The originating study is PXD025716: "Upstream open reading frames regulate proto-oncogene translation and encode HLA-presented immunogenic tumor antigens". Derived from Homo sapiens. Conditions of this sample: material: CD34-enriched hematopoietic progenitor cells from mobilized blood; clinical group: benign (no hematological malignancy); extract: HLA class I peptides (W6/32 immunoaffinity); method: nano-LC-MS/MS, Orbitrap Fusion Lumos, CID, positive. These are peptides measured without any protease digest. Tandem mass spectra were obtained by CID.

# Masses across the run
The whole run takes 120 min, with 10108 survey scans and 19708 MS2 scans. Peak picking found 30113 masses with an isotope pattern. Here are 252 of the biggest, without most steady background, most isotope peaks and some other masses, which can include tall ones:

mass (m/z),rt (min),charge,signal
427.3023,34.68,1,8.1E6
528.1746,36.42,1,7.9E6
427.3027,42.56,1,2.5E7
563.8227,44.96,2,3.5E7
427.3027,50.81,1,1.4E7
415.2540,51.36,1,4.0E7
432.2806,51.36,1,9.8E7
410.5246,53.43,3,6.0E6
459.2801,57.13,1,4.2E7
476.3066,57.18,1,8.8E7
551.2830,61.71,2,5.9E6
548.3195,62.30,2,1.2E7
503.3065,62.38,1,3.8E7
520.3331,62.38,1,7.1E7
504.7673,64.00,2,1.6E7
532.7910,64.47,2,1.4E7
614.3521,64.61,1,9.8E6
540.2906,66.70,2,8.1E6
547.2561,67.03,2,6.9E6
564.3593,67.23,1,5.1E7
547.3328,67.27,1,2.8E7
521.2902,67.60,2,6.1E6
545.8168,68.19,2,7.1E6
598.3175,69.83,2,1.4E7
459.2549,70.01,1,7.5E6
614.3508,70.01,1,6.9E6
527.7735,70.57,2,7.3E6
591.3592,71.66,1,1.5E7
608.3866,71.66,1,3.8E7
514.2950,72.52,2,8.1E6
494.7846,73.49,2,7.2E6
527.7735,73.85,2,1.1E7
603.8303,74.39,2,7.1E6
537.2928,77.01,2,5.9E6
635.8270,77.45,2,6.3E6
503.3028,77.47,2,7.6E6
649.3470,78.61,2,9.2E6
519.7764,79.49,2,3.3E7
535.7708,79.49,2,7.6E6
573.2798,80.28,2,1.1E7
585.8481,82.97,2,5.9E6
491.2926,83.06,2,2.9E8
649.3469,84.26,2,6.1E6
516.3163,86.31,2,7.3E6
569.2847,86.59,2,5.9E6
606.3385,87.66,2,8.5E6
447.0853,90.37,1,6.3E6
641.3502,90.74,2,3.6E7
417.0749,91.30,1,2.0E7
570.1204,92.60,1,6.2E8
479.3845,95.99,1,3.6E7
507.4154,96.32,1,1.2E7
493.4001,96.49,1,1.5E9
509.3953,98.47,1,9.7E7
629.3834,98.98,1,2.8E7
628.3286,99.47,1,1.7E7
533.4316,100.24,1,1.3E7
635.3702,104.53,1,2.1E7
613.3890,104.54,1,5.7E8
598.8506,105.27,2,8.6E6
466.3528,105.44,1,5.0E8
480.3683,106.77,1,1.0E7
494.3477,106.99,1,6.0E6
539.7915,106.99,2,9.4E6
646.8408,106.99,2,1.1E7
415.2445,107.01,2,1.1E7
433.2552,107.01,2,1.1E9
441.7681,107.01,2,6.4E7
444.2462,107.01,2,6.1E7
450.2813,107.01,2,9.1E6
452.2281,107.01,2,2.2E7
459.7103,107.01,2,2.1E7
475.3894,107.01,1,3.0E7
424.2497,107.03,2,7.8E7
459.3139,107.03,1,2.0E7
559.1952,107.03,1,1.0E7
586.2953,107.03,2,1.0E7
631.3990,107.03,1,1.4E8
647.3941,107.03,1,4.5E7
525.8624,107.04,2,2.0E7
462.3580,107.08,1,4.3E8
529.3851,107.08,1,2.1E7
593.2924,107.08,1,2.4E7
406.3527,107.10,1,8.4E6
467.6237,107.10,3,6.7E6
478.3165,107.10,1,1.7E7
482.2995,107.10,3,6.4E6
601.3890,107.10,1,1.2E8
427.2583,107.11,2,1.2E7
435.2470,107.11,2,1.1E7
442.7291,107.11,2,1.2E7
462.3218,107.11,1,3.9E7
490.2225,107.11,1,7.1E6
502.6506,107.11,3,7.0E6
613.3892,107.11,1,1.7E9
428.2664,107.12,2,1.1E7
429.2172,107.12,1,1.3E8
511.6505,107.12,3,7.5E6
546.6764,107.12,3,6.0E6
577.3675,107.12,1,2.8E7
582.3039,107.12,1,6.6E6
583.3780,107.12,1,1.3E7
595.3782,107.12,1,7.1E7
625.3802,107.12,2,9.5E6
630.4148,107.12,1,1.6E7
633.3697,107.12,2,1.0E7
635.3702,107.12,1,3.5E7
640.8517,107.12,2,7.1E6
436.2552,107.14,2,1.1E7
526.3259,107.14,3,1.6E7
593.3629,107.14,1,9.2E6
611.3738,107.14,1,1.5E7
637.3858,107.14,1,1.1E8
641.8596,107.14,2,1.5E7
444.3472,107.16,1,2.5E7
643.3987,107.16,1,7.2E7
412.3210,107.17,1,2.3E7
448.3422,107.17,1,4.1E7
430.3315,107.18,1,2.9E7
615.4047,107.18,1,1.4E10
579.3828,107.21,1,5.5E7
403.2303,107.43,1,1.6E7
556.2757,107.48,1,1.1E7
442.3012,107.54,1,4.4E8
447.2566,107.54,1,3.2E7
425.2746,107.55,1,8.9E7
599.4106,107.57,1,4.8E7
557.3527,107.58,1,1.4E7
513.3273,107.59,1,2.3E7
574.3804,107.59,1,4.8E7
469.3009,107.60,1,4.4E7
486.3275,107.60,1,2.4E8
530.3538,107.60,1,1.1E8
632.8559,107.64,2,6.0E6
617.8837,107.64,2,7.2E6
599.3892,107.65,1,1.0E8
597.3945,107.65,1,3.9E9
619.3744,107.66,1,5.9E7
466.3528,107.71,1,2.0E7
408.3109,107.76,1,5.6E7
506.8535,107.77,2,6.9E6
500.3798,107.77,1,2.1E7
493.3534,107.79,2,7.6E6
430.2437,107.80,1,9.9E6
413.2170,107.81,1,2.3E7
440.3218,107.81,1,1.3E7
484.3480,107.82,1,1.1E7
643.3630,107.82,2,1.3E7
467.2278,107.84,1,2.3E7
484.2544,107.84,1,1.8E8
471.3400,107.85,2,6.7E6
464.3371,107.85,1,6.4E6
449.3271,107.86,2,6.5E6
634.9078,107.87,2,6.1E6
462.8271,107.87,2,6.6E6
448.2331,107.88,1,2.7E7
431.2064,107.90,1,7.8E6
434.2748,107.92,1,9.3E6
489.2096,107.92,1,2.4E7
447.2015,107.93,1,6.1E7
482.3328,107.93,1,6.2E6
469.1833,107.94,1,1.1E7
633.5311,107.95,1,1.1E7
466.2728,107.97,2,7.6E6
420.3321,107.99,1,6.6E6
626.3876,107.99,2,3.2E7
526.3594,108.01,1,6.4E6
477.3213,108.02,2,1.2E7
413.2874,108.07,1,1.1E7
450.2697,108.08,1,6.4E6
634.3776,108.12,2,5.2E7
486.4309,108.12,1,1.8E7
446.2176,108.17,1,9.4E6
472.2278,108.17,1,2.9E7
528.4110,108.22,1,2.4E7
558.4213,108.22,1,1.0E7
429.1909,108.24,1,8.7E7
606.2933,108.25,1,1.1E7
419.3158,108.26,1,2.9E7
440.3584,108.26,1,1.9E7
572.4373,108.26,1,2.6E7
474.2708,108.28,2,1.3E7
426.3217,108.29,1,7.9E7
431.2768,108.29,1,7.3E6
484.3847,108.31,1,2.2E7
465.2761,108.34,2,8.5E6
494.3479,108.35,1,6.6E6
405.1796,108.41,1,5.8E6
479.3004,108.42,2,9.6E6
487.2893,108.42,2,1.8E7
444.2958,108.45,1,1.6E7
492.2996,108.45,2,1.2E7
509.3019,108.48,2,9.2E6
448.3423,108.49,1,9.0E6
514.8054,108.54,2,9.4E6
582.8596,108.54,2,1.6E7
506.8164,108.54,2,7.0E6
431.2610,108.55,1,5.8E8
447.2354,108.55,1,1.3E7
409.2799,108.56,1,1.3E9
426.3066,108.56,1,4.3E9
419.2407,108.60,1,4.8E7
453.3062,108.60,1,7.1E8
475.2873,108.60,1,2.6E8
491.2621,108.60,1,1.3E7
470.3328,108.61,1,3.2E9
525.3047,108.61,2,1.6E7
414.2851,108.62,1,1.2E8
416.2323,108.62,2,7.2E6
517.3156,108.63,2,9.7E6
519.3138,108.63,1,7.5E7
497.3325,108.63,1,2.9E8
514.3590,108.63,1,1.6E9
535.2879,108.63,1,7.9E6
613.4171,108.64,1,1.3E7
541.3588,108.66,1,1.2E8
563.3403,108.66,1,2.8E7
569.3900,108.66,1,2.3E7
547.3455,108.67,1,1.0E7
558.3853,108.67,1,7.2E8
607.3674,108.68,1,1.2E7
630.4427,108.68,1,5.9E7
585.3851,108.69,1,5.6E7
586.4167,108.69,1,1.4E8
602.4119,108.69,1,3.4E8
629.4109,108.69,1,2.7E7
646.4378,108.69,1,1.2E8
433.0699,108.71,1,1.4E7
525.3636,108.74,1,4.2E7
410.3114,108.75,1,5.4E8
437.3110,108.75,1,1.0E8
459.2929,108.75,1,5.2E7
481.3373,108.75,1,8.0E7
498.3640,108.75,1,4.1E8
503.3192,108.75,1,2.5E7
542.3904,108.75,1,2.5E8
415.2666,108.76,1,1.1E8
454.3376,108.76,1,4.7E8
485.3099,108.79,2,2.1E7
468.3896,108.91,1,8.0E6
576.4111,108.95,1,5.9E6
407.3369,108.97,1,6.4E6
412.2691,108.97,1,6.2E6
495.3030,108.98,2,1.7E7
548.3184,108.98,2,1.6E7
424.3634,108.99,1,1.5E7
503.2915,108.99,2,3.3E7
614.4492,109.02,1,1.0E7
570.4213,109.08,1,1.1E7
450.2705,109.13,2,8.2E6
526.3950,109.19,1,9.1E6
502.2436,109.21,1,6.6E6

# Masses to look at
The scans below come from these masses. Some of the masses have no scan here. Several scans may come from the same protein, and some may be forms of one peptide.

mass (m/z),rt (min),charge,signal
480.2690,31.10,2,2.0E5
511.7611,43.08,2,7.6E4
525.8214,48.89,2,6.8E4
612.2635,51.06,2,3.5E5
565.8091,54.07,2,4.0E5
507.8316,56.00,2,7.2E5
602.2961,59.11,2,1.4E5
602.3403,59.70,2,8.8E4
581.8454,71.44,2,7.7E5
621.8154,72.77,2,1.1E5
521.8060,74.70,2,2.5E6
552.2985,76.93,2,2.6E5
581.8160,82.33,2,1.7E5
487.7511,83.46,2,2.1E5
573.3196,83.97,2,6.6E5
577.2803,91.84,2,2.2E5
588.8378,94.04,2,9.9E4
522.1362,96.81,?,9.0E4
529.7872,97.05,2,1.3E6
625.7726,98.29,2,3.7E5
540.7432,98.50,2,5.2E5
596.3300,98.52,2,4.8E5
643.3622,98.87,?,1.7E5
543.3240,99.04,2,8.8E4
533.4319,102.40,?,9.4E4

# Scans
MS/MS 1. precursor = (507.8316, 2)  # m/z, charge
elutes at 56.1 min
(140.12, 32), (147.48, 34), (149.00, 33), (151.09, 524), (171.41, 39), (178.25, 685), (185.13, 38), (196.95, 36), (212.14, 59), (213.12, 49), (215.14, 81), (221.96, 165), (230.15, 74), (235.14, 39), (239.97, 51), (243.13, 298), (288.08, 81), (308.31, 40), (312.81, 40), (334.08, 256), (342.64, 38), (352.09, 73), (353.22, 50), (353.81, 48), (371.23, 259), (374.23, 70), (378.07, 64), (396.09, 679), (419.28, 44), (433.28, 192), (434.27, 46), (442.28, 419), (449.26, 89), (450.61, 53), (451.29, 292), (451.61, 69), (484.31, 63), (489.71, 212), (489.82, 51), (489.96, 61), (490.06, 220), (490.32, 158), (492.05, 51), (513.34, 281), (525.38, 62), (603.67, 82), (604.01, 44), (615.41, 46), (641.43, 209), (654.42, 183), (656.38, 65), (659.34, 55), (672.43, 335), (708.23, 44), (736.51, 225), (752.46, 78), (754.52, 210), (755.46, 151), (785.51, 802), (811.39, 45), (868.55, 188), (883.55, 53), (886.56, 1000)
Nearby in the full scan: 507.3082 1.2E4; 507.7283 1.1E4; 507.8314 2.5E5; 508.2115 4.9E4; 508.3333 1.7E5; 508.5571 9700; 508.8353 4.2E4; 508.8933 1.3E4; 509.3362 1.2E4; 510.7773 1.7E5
Marked peaks:
886.56  y8+
785.51  y7+
442.28  b8++
672.43  y6+
243.13  y2-H2O+
513.34  b5+
371.23  int KLE
736.51  b7-H2O+
754.52  b7+
641.43  b6+
433.28  b8-H2O++
868.55  y8-H2O+
654.42  y6-H2O+
215.14  int TL
230.15  b2+
374.23  y3+
484.31  y4-H2O+
212.14  b2-H2O+
883.55  b8+
353.22  int KLE-H2O
213.12  b2-NH3+
615.41  y5+
Best hit: KTLGIKLEL, probability 0.99

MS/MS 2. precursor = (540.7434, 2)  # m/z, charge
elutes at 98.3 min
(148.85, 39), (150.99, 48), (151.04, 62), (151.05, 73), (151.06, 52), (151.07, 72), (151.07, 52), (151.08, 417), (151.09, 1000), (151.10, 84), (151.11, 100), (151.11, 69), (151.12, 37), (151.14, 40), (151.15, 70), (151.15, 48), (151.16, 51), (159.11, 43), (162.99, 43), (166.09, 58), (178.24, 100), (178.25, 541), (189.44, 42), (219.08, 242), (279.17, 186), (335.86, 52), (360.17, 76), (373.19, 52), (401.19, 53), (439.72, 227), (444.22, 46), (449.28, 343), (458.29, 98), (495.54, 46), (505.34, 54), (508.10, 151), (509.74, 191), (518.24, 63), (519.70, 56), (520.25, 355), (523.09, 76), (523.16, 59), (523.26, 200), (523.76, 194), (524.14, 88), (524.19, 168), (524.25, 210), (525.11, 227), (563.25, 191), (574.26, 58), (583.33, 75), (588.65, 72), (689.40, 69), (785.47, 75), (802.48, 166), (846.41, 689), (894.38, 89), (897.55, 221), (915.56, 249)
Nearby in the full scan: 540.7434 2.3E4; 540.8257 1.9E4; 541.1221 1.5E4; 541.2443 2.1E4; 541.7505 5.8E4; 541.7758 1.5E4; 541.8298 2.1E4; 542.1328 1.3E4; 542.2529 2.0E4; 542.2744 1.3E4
Marked peaks: none made
Best hit: unknown

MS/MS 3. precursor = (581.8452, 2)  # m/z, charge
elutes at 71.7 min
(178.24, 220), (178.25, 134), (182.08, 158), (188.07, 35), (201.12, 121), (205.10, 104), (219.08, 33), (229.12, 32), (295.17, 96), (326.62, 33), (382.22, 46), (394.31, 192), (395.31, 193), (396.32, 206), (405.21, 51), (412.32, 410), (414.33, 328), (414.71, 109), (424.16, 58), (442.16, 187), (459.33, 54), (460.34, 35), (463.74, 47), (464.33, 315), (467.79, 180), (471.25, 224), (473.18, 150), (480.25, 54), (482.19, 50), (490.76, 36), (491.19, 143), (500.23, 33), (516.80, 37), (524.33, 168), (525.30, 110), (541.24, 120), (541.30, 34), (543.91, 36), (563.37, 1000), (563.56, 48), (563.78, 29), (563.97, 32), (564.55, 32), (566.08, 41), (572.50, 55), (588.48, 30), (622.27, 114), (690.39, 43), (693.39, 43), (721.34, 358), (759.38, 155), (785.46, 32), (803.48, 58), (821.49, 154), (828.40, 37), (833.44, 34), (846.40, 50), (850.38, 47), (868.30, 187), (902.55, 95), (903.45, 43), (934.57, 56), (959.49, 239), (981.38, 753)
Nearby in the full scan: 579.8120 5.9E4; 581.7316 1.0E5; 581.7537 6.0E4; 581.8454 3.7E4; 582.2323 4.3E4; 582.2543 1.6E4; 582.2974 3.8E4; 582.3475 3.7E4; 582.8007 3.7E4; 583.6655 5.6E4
Marked peaks:
471.25  b4+
467.79  y7++
524.33  y8++
182.08  y1+
821.49  y6+
201.12  a2+
295.17  y2+
803.48  y6-H2O+
934.57  y7+
229.12  b2+
Best hit: DIIEKLRIY, probability 0.90

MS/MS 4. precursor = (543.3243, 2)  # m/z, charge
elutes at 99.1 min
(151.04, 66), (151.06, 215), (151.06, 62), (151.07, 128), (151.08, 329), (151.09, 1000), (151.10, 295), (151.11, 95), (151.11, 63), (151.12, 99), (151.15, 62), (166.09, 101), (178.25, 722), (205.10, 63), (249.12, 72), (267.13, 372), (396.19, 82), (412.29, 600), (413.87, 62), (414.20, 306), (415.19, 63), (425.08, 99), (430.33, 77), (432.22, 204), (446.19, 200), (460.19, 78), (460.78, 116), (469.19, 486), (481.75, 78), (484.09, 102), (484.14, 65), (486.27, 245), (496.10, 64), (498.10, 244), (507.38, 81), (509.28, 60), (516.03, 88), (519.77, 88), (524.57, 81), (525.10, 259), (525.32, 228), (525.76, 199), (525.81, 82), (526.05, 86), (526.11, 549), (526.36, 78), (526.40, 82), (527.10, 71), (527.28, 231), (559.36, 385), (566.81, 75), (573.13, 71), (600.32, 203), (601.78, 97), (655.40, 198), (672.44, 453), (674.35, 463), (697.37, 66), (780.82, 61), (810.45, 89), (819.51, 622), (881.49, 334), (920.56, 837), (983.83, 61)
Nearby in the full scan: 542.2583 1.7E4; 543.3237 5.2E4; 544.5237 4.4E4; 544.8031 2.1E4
Marked peaks:
920.56  b8+
819.51  b7+
412.29  b4+
674.35  y5+
672.44  b6+
559.36  b5+
267.13  y2+
414.20  y3+
527.28  y4+
460.78  b8++
166.09  y1+
396.19  y3-H2O+
249.12  y2-H2O+
509.28  y4-H2O+
Best hit: KALVFLFTF, probability 0.99

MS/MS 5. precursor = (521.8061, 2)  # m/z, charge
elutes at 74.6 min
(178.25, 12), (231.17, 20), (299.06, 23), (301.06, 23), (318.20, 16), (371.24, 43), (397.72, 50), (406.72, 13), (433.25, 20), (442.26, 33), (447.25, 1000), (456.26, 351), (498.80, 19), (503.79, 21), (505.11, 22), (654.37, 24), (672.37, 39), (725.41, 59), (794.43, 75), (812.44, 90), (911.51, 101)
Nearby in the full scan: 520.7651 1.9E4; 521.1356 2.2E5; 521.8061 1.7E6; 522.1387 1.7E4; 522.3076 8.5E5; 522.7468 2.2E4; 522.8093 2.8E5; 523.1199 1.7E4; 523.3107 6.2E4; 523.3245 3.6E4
Marked peaks:
447.25  b8-H2O++
456.26  b8++
911.51  b8+
812.44  b7+
794.43  b7-H2O+
725.41  b6+
397.72  b7-H2O++
371.24  b3+
672.37  y6+
654.37  b5+
231.17  y2+
318.20  y3+
406.72  b7++
Best hit: RTLPWASVL, probability 0.99

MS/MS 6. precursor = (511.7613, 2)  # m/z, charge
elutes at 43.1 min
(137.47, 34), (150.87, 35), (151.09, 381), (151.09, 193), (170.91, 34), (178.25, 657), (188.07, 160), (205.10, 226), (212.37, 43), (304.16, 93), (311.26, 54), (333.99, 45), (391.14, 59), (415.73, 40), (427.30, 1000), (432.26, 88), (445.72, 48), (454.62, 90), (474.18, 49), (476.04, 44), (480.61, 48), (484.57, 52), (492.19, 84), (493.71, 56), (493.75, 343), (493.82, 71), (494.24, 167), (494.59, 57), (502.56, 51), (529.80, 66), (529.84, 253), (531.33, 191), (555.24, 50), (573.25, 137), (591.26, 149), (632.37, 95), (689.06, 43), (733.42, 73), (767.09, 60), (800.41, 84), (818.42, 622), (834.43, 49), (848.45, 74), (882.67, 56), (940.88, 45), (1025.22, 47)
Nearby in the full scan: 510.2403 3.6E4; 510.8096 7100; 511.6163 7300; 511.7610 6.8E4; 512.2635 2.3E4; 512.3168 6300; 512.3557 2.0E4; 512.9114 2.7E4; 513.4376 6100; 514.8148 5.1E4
Marked peaks:
818.42  b8+
205.10  y1+
531.33  y4+
591.26  b6+
573.25  b6-H2O+
632.37  y5+
304.16  y2+
432.26  y3+
800.41  b8-H2O+
492.19  b5+
848.45  y7+
733.42  y6+
391.14  b4+
474.18  b5-H2O+
Best hit: SSDTTVKVW, probability 0.99

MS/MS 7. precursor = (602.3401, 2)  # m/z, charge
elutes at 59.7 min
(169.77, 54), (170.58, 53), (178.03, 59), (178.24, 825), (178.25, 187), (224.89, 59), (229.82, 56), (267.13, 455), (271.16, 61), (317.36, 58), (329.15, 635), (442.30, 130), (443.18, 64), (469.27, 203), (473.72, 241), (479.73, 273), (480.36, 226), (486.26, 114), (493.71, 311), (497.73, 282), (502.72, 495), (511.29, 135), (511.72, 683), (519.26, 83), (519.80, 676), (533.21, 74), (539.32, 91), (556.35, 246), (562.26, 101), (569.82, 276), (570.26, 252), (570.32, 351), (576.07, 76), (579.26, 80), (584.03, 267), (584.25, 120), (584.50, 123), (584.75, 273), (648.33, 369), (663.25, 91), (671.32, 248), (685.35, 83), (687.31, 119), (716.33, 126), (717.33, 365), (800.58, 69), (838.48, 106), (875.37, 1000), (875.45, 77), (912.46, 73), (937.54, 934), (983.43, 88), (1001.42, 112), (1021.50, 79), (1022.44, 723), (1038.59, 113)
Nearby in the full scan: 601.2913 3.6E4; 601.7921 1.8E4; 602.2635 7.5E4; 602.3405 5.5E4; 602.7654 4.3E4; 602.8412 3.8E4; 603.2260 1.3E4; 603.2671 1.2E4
Marked peaks:
937.54  b9+
519.80  b10++
267.13  y2+
648.33  y6+
556.35  b5+
469.27  b9++
511.29  b10-NH3++
442.30  b4+
1038.59  b10+
838.48  b8+
539.32  b5-NH3+
Best hit: KTLVNPANVTF, probability 0.99

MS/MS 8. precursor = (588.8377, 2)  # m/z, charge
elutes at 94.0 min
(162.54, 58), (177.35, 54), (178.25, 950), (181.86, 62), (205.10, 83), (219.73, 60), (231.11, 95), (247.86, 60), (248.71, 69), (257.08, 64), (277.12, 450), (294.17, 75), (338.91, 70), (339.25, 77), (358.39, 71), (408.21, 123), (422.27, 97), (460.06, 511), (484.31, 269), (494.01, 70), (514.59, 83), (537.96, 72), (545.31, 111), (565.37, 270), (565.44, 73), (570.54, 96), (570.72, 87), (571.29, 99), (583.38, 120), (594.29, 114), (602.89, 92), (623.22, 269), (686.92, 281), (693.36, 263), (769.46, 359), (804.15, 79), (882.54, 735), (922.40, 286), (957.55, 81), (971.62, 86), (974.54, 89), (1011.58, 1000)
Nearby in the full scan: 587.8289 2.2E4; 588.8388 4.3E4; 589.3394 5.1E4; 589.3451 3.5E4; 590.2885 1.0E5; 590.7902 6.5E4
Marked peaks:
1011.58  b8+
882.54  b7+
277.12  y2-H2O+
769.46  b6+
565.37  b5-H2O+
484.31  b4+
693.36  y5+
408.21  y3+
583.38  b5+
594.29  y4+
Best hit: KLLEVWIEF, probability 0.99

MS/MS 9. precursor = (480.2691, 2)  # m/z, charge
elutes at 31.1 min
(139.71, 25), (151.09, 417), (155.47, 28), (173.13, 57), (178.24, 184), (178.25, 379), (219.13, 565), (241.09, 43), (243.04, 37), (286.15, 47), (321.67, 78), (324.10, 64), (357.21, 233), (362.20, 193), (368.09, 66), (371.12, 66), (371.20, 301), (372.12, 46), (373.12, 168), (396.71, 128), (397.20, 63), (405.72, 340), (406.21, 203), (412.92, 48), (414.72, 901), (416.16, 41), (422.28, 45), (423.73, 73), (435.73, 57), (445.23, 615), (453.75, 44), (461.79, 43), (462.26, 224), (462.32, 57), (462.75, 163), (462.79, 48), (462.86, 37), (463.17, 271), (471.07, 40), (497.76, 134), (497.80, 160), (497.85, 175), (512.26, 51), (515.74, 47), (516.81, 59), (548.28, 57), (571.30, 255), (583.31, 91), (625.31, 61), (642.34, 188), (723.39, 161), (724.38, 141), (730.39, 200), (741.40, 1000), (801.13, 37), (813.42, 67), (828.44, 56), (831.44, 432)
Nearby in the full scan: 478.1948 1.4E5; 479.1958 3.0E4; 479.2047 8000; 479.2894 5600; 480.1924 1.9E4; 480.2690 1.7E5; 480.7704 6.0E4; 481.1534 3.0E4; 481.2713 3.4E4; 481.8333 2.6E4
Marked peaks:
741.40  b7+
414.72  b8++
219.13  y2+
831.44  y8+
405.72  b8-H2O++
371.20  b7++
571.30  b5+
406.21  b8-NH3++
730.39  y7+
362.20  b7-H2O++
642.34  b6+
723.39  b7-H2O+
724.38  b7-NH3+
583.31  y6+
321.67  b6++
813.42  y8-H2O+
625.31  b6-NH3+
828.44  b8+
286.15  b5++
Best hit: KTFGHAVSL, probability 0.99

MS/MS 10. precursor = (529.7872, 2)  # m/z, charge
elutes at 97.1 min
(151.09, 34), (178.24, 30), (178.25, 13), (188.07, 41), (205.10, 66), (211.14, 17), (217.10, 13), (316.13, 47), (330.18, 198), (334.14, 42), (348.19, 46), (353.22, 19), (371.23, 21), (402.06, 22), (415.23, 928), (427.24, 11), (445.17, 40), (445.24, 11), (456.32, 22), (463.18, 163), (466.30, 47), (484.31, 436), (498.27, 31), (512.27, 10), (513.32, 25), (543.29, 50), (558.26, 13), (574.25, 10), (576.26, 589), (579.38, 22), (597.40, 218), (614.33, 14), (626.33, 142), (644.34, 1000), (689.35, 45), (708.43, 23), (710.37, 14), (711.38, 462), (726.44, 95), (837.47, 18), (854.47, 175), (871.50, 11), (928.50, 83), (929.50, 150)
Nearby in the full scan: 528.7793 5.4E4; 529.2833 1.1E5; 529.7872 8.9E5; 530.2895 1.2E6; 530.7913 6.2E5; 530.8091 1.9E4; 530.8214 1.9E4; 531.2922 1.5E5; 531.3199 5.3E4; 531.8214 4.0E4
Marked peaks:
644.34  b6+
415.23  y3+
711.38  y6+
330.18  b3-H2O+
854.47  b8+
626.33  b6-H2O+
205.10  y1+
543.29  y4+
348.19  b3+
498.27  b5-H2O+
211.14  int LP
614.33  y5+
217.10  b2-H2O+
445.24  b4+
Best hit: FSLPAQPLW, probability 0.99
Looks chimeric with: AVSLILEEW, charge 2, m/z 530.29; its peaks: y2+ 334.14, b4+ 371.23, y3+ 463.18, b5+ 484.31, y4+ 576.26, b6+ 597.40, y5+ 689.35, b7+ 726.44

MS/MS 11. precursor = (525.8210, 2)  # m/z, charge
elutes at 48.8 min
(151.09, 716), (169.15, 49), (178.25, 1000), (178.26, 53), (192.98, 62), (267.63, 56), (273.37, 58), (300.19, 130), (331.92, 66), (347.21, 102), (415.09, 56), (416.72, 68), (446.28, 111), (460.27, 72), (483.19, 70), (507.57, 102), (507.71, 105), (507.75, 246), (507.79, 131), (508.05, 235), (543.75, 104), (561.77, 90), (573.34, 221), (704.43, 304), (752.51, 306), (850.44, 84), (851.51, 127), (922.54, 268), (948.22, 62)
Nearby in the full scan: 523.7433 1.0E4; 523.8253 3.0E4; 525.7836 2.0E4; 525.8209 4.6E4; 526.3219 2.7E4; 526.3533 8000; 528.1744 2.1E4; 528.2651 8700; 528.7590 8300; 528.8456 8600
Marked peaks: none made
Best hit: unassigned

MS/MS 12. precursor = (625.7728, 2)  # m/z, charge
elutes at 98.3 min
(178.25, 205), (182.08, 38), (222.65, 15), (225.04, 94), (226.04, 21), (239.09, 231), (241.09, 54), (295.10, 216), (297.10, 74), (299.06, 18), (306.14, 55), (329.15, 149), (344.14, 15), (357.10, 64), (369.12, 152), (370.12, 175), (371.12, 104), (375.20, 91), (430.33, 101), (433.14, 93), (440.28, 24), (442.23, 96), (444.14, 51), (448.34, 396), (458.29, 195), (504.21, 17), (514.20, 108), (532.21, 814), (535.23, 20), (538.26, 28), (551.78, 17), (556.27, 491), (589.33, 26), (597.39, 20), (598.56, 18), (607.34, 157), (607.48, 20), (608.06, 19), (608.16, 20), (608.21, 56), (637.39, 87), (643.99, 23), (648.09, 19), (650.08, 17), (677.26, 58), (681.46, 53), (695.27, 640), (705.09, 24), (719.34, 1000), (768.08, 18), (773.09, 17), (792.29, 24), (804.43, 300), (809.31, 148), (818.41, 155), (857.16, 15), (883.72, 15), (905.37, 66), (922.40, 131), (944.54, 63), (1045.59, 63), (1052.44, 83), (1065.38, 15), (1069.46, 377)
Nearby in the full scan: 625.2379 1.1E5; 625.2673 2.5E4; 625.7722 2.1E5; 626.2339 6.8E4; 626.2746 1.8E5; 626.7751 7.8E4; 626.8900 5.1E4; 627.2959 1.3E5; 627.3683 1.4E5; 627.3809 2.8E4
Marked peaks:
719.34  y5+
532.21  b5+
695.27  b6+
556.27  y4+
1069.46  b9+
818.41  y6+
329.15  y2+
809.31  b7+
922.40  b8+
514.20  b5-H2O+
442.23  y3+
433.14  b4+
375.20  int NLF
1052.44  b9-NH3+
905.37  b8-NH3+
677.26  b6-H2O+
182.08  y1+
538.26  y4-H2O+
792.29  b7-NH3+
504.21  a5+
344.14  int DEV
Best hit: GMDEVYNLFY, probability 0.99

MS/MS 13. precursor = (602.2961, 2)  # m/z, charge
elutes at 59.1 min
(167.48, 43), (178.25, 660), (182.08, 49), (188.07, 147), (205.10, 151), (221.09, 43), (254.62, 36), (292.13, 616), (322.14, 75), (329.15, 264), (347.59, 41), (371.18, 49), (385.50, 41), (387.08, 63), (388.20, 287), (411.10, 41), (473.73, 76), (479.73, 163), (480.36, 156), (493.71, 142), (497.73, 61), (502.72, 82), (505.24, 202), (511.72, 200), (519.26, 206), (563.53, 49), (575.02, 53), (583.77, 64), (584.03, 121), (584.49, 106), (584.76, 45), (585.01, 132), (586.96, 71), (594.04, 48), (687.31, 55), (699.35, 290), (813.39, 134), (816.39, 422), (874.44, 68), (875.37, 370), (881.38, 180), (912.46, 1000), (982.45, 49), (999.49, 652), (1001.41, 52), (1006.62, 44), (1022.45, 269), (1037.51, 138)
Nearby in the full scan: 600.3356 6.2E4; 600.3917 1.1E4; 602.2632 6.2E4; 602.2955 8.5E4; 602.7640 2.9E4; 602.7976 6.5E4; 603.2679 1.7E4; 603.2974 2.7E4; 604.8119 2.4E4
Marked peaks:
912.46  b8+
999.49  b9+
292.13  y2+
816.39  y7+
699.35  b6+
388.20  b3+
505.24  y4+
205.10  y1+
813.39  b7+
371.18  b3-NH3+
Best hit: KQMPDVNVSW, probability 0.99

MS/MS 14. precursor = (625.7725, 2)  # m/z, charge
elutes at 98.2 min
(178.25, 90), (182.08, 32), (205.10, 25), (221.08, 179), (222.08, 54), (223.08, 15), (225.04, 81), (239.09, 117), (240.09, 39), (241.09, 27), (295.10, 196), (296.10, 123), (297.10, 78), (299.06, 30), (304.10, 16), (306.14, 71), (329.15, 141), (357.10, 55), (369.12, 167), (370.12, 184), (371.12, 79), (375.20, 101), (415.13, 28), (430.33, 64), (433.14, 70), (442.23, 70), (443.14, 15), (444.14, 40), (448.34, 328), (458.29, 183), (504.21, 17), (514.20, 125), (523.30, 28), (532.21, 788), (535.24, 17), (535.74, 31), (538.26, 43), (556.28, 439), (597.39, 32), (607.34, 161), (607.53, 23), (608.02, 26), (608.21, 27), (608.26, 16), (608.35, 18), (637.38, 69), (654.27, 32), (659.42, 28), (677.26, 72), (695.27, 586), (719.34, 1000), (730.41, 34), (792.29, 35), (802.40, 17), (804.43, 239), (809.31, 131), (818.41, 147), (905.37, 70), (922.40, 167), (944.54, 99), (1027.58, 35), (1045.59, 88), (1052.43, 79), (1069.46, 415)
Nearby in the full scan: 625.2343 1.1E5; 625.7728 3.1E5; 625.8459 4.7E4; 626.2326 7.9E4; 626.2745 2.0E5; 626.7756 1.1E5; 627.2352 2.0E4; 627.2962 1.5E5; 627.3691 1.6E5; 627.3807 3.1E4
The same precursor as scan 12 and at about the same time. Recurring here: that scan's b8+, b9+, y1+, y2+, y3+, y4+, y5+ and y6+.
Marked peaks:
719.34  y5+
532.21  b5+
695.27  b6+
556.28  y4+
1069.46  b9+
922.40  b8+
818.41  y6+
329.15  y2+
809.31  b7+
514.20  b5-H2O+
375.20  int NLF
1052.43  b9-NH3+
677.26  b6-H2O+
433.14  b4+
442.23  y3+
905.37  b8-NH3+
538.26  y4-H2O+
792.29  b7-NH3+
182.08  y1+
415.13  b4-H2O+
504.21  a5+
304.10  b3+
Best hit: GMDEVYNLFY, probability 0.99

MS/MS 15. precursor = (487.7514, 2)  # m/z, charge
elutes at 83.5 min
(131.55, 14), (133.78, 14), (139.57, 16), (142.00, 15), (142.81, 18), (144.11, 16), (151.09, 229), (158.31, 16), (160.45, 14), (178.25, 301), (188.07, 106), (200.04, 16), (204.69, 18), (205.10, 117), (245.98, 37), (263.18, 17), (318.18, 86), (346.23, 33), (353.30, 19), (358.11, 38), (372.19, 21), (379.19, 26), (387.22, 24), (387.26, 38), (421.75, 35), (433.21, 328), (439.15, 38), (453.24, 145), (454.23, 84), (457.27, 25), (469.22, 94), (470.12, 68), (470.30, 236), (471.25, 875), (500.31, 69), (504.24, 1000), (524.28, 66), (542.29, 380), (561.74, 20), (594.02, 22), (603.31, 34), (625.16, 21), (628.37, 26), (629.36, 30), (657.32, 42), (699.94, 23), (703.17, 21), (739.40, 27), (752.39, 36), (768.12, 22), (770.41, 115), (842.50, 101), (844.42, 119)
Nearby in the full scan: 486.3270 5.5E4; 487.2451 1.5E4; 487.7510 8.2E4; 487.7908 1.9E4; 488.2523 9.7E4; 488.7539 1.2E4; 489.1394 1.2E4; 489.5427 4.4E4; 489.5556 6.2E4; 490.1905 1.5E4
Marked peaks:
504.24  y4+
471.25  b5+
542.29  b6+
433.21  y3+
453.24  b5-H2O+
205.10  y1+
770.41  b8+
318.18  y2+
454.23  b5-NH3+
524.28  b6-H2O+
657.32  b7+
752.39  b8-H2O+
603.31  y5+
372.19  b4+
Best hit: ASVNVADLW, probability 0.99

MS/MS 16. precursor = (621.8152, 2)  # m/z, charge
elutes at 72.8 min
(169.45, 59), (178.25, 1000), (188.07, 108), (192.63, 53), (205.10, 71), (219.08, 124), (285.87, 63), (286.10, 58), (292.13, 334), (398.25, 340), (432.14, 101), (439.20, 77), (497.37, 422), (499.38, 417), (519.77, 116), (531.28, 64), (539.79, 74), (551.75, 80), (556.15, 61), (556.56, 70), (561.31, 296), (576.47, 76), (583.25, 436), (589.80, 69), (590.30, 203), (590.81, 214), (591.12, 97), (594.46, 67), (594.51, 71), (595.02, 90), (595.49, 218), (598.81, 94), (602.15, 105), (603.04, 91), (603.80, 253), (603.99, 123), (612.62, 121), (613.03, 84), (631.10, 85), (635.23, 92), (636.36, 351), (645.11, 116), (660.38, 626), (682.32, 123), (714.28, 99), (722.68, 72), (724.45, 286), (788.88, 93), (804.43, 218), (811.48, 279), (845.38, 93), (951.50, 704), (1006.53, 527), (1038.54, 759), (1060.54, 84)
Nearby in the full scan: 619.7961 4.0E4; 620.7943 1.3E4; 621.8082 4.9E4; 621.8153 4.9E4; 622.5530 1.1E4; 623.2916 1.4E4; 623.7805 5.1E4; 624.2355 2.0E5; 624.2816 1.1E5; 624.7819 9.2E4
Marked peaks:
1038.54  b10+
951.50  b9+
660.38  b6+
583.25  y5+
398.25  b4+
292.13  y2+
561.31  b5+
804.43  b8+
682.32  y6+
519.77  b10++
845.38  y7+
439.20  y3+
205.10  y1+
Best hit: RAAVYVGSFSW, probability 0.99

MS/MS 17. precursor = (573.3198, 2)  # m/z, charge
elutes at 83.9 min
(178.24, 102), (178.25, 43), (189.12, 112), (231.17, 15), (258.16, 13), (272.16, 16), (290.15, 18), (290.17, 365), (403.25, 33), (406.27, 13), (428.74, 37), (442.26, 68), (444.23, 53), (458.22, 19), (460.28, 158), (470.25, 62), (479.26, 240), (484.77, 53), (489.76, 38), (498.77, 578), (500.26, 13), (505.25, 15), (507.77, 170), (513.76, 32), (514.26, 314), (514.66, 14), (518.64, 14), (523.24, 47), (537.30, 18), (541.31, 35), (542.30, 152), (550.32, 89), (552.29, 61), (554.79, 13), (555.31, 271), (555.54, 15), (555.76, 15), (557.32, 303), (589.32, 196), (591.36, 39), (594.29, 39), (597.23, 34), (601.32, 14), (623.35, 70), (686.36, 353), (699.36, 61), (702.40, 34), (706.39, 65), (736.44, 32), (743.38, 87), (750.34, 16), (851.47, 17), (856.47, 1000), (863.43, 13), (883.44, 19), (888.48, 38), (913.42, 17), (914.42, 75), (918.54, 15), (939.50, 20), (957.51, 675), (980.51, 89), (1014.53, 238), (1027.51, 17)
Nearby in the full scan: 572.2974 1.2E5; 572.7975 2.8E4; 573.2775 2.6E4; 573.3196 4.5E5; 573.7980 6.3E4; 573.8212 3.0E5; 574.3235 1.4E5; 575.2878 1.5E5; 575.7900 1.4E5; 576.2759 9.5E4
Marked peaks:
856.47  b7+
957.51  b8+
498.77  b9-H2O++
290.17  y3+
686.36  b5+
557.32  b4+
479.26  b8++
1014.53  b9+
589.32  y6+
507.77  b9++
460.28  y5+
189.12  y2+
743.38  b6+
442.26  y5-H2O+
470.25  b8-H2O++
444.23  b3+
888.48  y8+
428.74  b7++
702.40  y7+
403.25  y4+
939.50  b8-H2O+
272.16  y3-H2O+
258.16  b2+
Best hit: RTWIEGLTGL, probability 0.99
Looks chimeric with: KAYFILDEF, charge 2, m/z 573.30; its peaks: y4+ 523.24, b5+ 623.35, b6+ 736.44, b7+ 851.47, b8+ 980.51

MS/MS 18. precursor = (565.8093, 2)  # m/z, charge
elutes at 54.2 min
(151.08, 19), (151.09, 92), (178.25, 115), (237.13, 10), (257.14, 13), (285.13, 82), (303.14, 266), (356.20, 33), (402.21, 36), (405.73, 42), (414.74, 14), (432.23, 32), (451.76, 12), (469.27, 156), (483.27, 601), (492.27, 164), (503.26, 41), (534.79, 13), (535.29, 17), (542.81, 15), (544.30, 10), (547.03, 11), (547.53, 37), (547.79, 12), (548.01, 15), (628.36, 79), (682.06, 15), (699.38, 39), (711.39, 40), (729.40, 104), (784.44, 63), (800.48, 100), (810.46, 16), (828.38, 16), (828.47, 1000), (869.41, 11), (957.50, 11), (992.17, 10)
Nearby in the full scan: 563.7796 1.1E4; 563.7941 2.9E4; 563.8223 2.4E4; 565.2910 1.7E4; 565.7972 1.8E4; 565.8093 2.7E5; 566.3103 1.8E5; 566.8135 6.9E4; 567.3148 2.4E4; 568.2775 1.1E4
Marked peaks:
828.47  b7+
483.27  b8++
303.14  y2+
729.40  b6+
800.48  a7+
285.13  y2-H2O+
628.36  b5+
405.73  b7-H2O++
503.26  y4+
711.39  b6-H2O+
699.38  y6+
402.21  y3+
356.20  b6-H2O++
432.23  b3+
810.46  b7-H2O+
414.74  b7++
237.13  int VH
Best hit: RQFPVTVHF, probability 0.99

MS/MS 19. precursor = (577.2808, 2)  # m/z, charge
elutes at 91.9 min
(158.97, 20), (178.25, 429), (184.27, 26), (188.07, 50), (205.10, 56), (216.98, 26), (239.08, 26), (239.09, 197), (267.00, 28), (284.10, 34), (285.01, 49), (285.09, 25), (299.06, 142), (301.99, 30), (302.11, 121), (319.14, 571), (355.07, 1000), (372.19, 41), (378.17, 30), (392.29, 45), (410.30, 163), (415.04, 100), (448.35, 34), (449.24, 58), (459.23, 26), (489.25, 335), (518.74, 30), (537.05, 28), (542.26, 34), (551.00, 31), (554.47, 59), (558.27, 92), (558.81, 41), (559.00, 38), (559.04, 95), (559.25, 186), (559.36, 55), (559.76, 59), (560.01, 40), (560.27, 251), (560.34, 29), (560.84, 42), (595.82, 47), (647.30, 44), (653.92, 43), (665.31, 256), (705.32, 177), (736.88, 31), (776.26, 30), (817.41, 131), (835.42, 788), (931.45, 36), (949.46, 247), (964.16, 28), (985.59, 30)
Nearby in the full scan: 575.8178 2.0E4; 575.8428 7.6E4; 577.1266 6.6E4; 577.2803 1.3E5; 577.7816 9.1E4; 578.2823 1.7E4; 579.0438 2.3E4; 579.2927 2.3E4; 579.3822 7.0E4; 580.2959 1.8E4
Marked peaks:
835.42  b8+
319.14  y2+
489.25  y4+
665.31  b6+
560.27  b5-H2O+
949.46  b9+
559.25  y5-NH3+
705.32  y6+
817.41  b8-H2O+
302.11  y2-NH3+
558.27  y5-H2O+
449.24  b4+
205.10  y1+
647.30  b6-H2O+
372.19  int SGIN
931.45  b9-H2O+
Best hit: TSLFESGINW, probability 0.90

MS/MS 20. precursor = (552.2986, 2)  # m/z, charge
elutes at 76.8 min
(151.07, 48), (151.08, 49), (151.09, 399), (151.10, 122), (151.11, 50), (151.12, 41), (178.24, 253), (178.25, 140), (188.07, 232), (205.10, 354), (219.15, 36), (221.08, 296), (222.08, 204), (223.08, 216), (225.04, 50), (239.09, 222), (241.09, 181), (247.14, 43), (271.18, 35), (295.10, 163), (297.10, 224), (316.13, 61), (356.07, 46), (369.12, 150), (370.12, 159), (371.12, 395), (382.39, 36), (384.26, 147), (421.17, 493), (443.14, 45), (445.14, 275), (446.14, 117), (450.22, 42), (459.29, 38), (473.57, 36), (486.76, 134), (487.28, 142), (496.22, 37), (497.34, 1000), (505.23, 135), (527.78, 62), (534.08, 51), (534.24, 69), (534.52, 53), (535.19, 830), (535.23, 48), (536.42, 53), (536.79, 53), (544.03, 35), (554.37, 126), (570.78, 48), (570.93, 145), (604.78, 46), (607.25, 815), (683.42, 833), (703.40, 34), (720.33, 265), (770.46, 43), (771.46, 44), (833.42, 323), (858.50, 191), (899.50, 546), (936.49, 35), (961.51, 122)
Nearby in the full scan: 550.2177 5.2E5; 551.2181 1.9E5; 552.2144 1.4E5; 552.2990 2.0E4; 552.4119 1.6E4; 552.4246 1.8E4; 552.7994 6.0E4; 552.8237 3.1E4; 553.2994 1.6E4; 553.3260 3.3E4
Marked peaks:
497.34  b5+
683.42  b6+
607.25  y4+
899.50  b8+
421.17  y3+
205.10  y1+
833.42  y6+
720.33  y5+
384.26  b4+
961.51  y7+
316.13  y2-H2O+
770.46  b7+
271.18  b3+
Best hit: AAKLLWSEW, probability 0.99

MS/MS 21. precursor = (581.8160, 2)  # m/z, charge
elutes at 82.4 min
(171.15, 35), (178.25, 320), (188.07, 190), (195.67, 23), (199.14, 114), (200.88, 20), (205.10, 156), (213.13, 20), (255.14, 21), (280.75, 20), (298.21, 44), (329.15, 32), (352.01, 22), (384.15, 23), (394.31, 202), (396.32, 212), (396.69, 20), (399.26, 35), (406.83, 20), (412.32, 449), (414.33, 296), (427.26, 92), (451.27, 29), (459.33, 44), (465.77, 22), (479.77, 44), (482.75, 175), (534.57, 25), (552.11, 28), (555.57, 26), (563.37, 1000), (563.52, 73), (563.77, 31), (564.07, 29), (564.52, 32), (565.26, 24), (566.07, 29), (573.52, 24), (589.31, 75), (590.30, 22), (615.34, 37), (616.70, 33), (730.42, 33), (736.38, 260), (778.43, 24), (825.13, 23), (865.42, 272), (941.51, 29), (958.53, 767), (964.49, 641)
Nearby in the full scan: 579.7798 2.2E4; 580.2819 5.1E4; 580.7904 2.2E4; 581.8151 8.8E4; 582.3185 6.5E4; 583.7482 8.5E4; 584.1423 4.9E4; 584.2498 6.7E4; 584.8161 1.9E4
Marked peaks:
958.53  b8+
964.49  y7+
865.42  y6+
736.38  y5+
482.75  y7++
205.10  y1+
199.14  b2+
427.26  b4+
589.31  y4+
298.21  b3+
479.77  b8++
171.15  a2+
399.26  a4+
730.42  b6+
941.51  b8-NH3+
Best hit: VVVEFRDLW, probability 0.99

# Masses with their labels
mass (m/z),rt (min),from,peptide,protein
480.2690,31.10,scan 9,KTFGHAVSL,GFI1B (or a close relative)
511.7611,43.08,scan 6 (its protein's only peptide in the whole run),SSDTTVKVW,WDR48 (rests on one peptide)
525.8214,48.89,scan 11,not assigned,-
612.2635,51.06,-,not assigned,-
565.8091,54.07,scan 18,RQFPVTVHF,DHX37
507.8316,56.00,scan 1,KTLGIKLEL,MACF1
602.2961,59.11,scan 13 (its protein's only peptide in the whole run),KQMPDVNVSW,PDHX (rests on one peptide)
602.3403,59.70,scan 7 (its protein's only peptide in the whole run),KTLVNPANVTF,LYPLA1 (rests on one peptide)
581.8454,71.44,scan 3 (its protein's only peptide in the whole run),DIIEKLRIY,TMEM236 (rests on one peptide)
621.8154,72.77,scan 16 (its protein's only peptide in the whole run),RAAVYVGSFSW,CPSF7 (rests on one peptide)
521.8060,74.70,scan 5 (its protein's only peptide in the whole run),RTLPWASVL,TBC1D10B (rests on one peptide)
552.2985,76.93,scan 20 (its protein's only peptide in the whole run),AAKLLWSEW,GNL3 (rests on one peptide)
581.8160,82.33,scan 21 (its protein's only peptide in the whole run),VVVEFRDLW,PRMT7 (rests on one peptide)
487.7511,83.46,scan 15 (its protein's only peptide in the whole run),ASVNVADLW,TNKS (rests on one peptide)
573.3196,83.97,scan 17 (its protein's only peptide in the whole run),RTWIEGLTGL,CNN2 (rests on one peptide)
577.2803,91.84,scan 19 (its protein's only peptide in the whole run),TSLFESGINW,BAK1 (rests on one peptide)
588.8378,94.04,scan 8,KLLEVWIEF,MACF1
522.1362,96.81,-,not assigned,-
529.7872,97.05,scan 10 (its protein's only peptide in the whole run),FSLPAQPLW,RAD21 (rests on one peptide)
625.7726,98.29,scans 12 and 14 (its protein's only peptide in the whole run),GMDEVYNLFY,SIN3A (rests on one peptide)
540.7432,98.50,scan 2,not assigned,-
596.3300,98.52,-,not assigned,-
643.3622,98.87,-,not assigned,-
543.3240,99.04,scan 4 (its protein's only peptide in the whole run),KALVFLFTF,FANCA (rests on one peptide)
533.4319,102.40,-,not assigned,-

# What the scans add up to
- Scans 1 and 8: 2 peptides of Microtubule-actin cross-linking factor 1, isoforms 1/2/3/4/5 (MACF1, Q9UPN3). These scans cover residues 379-387 and 2210-2218 of its 7388 residues.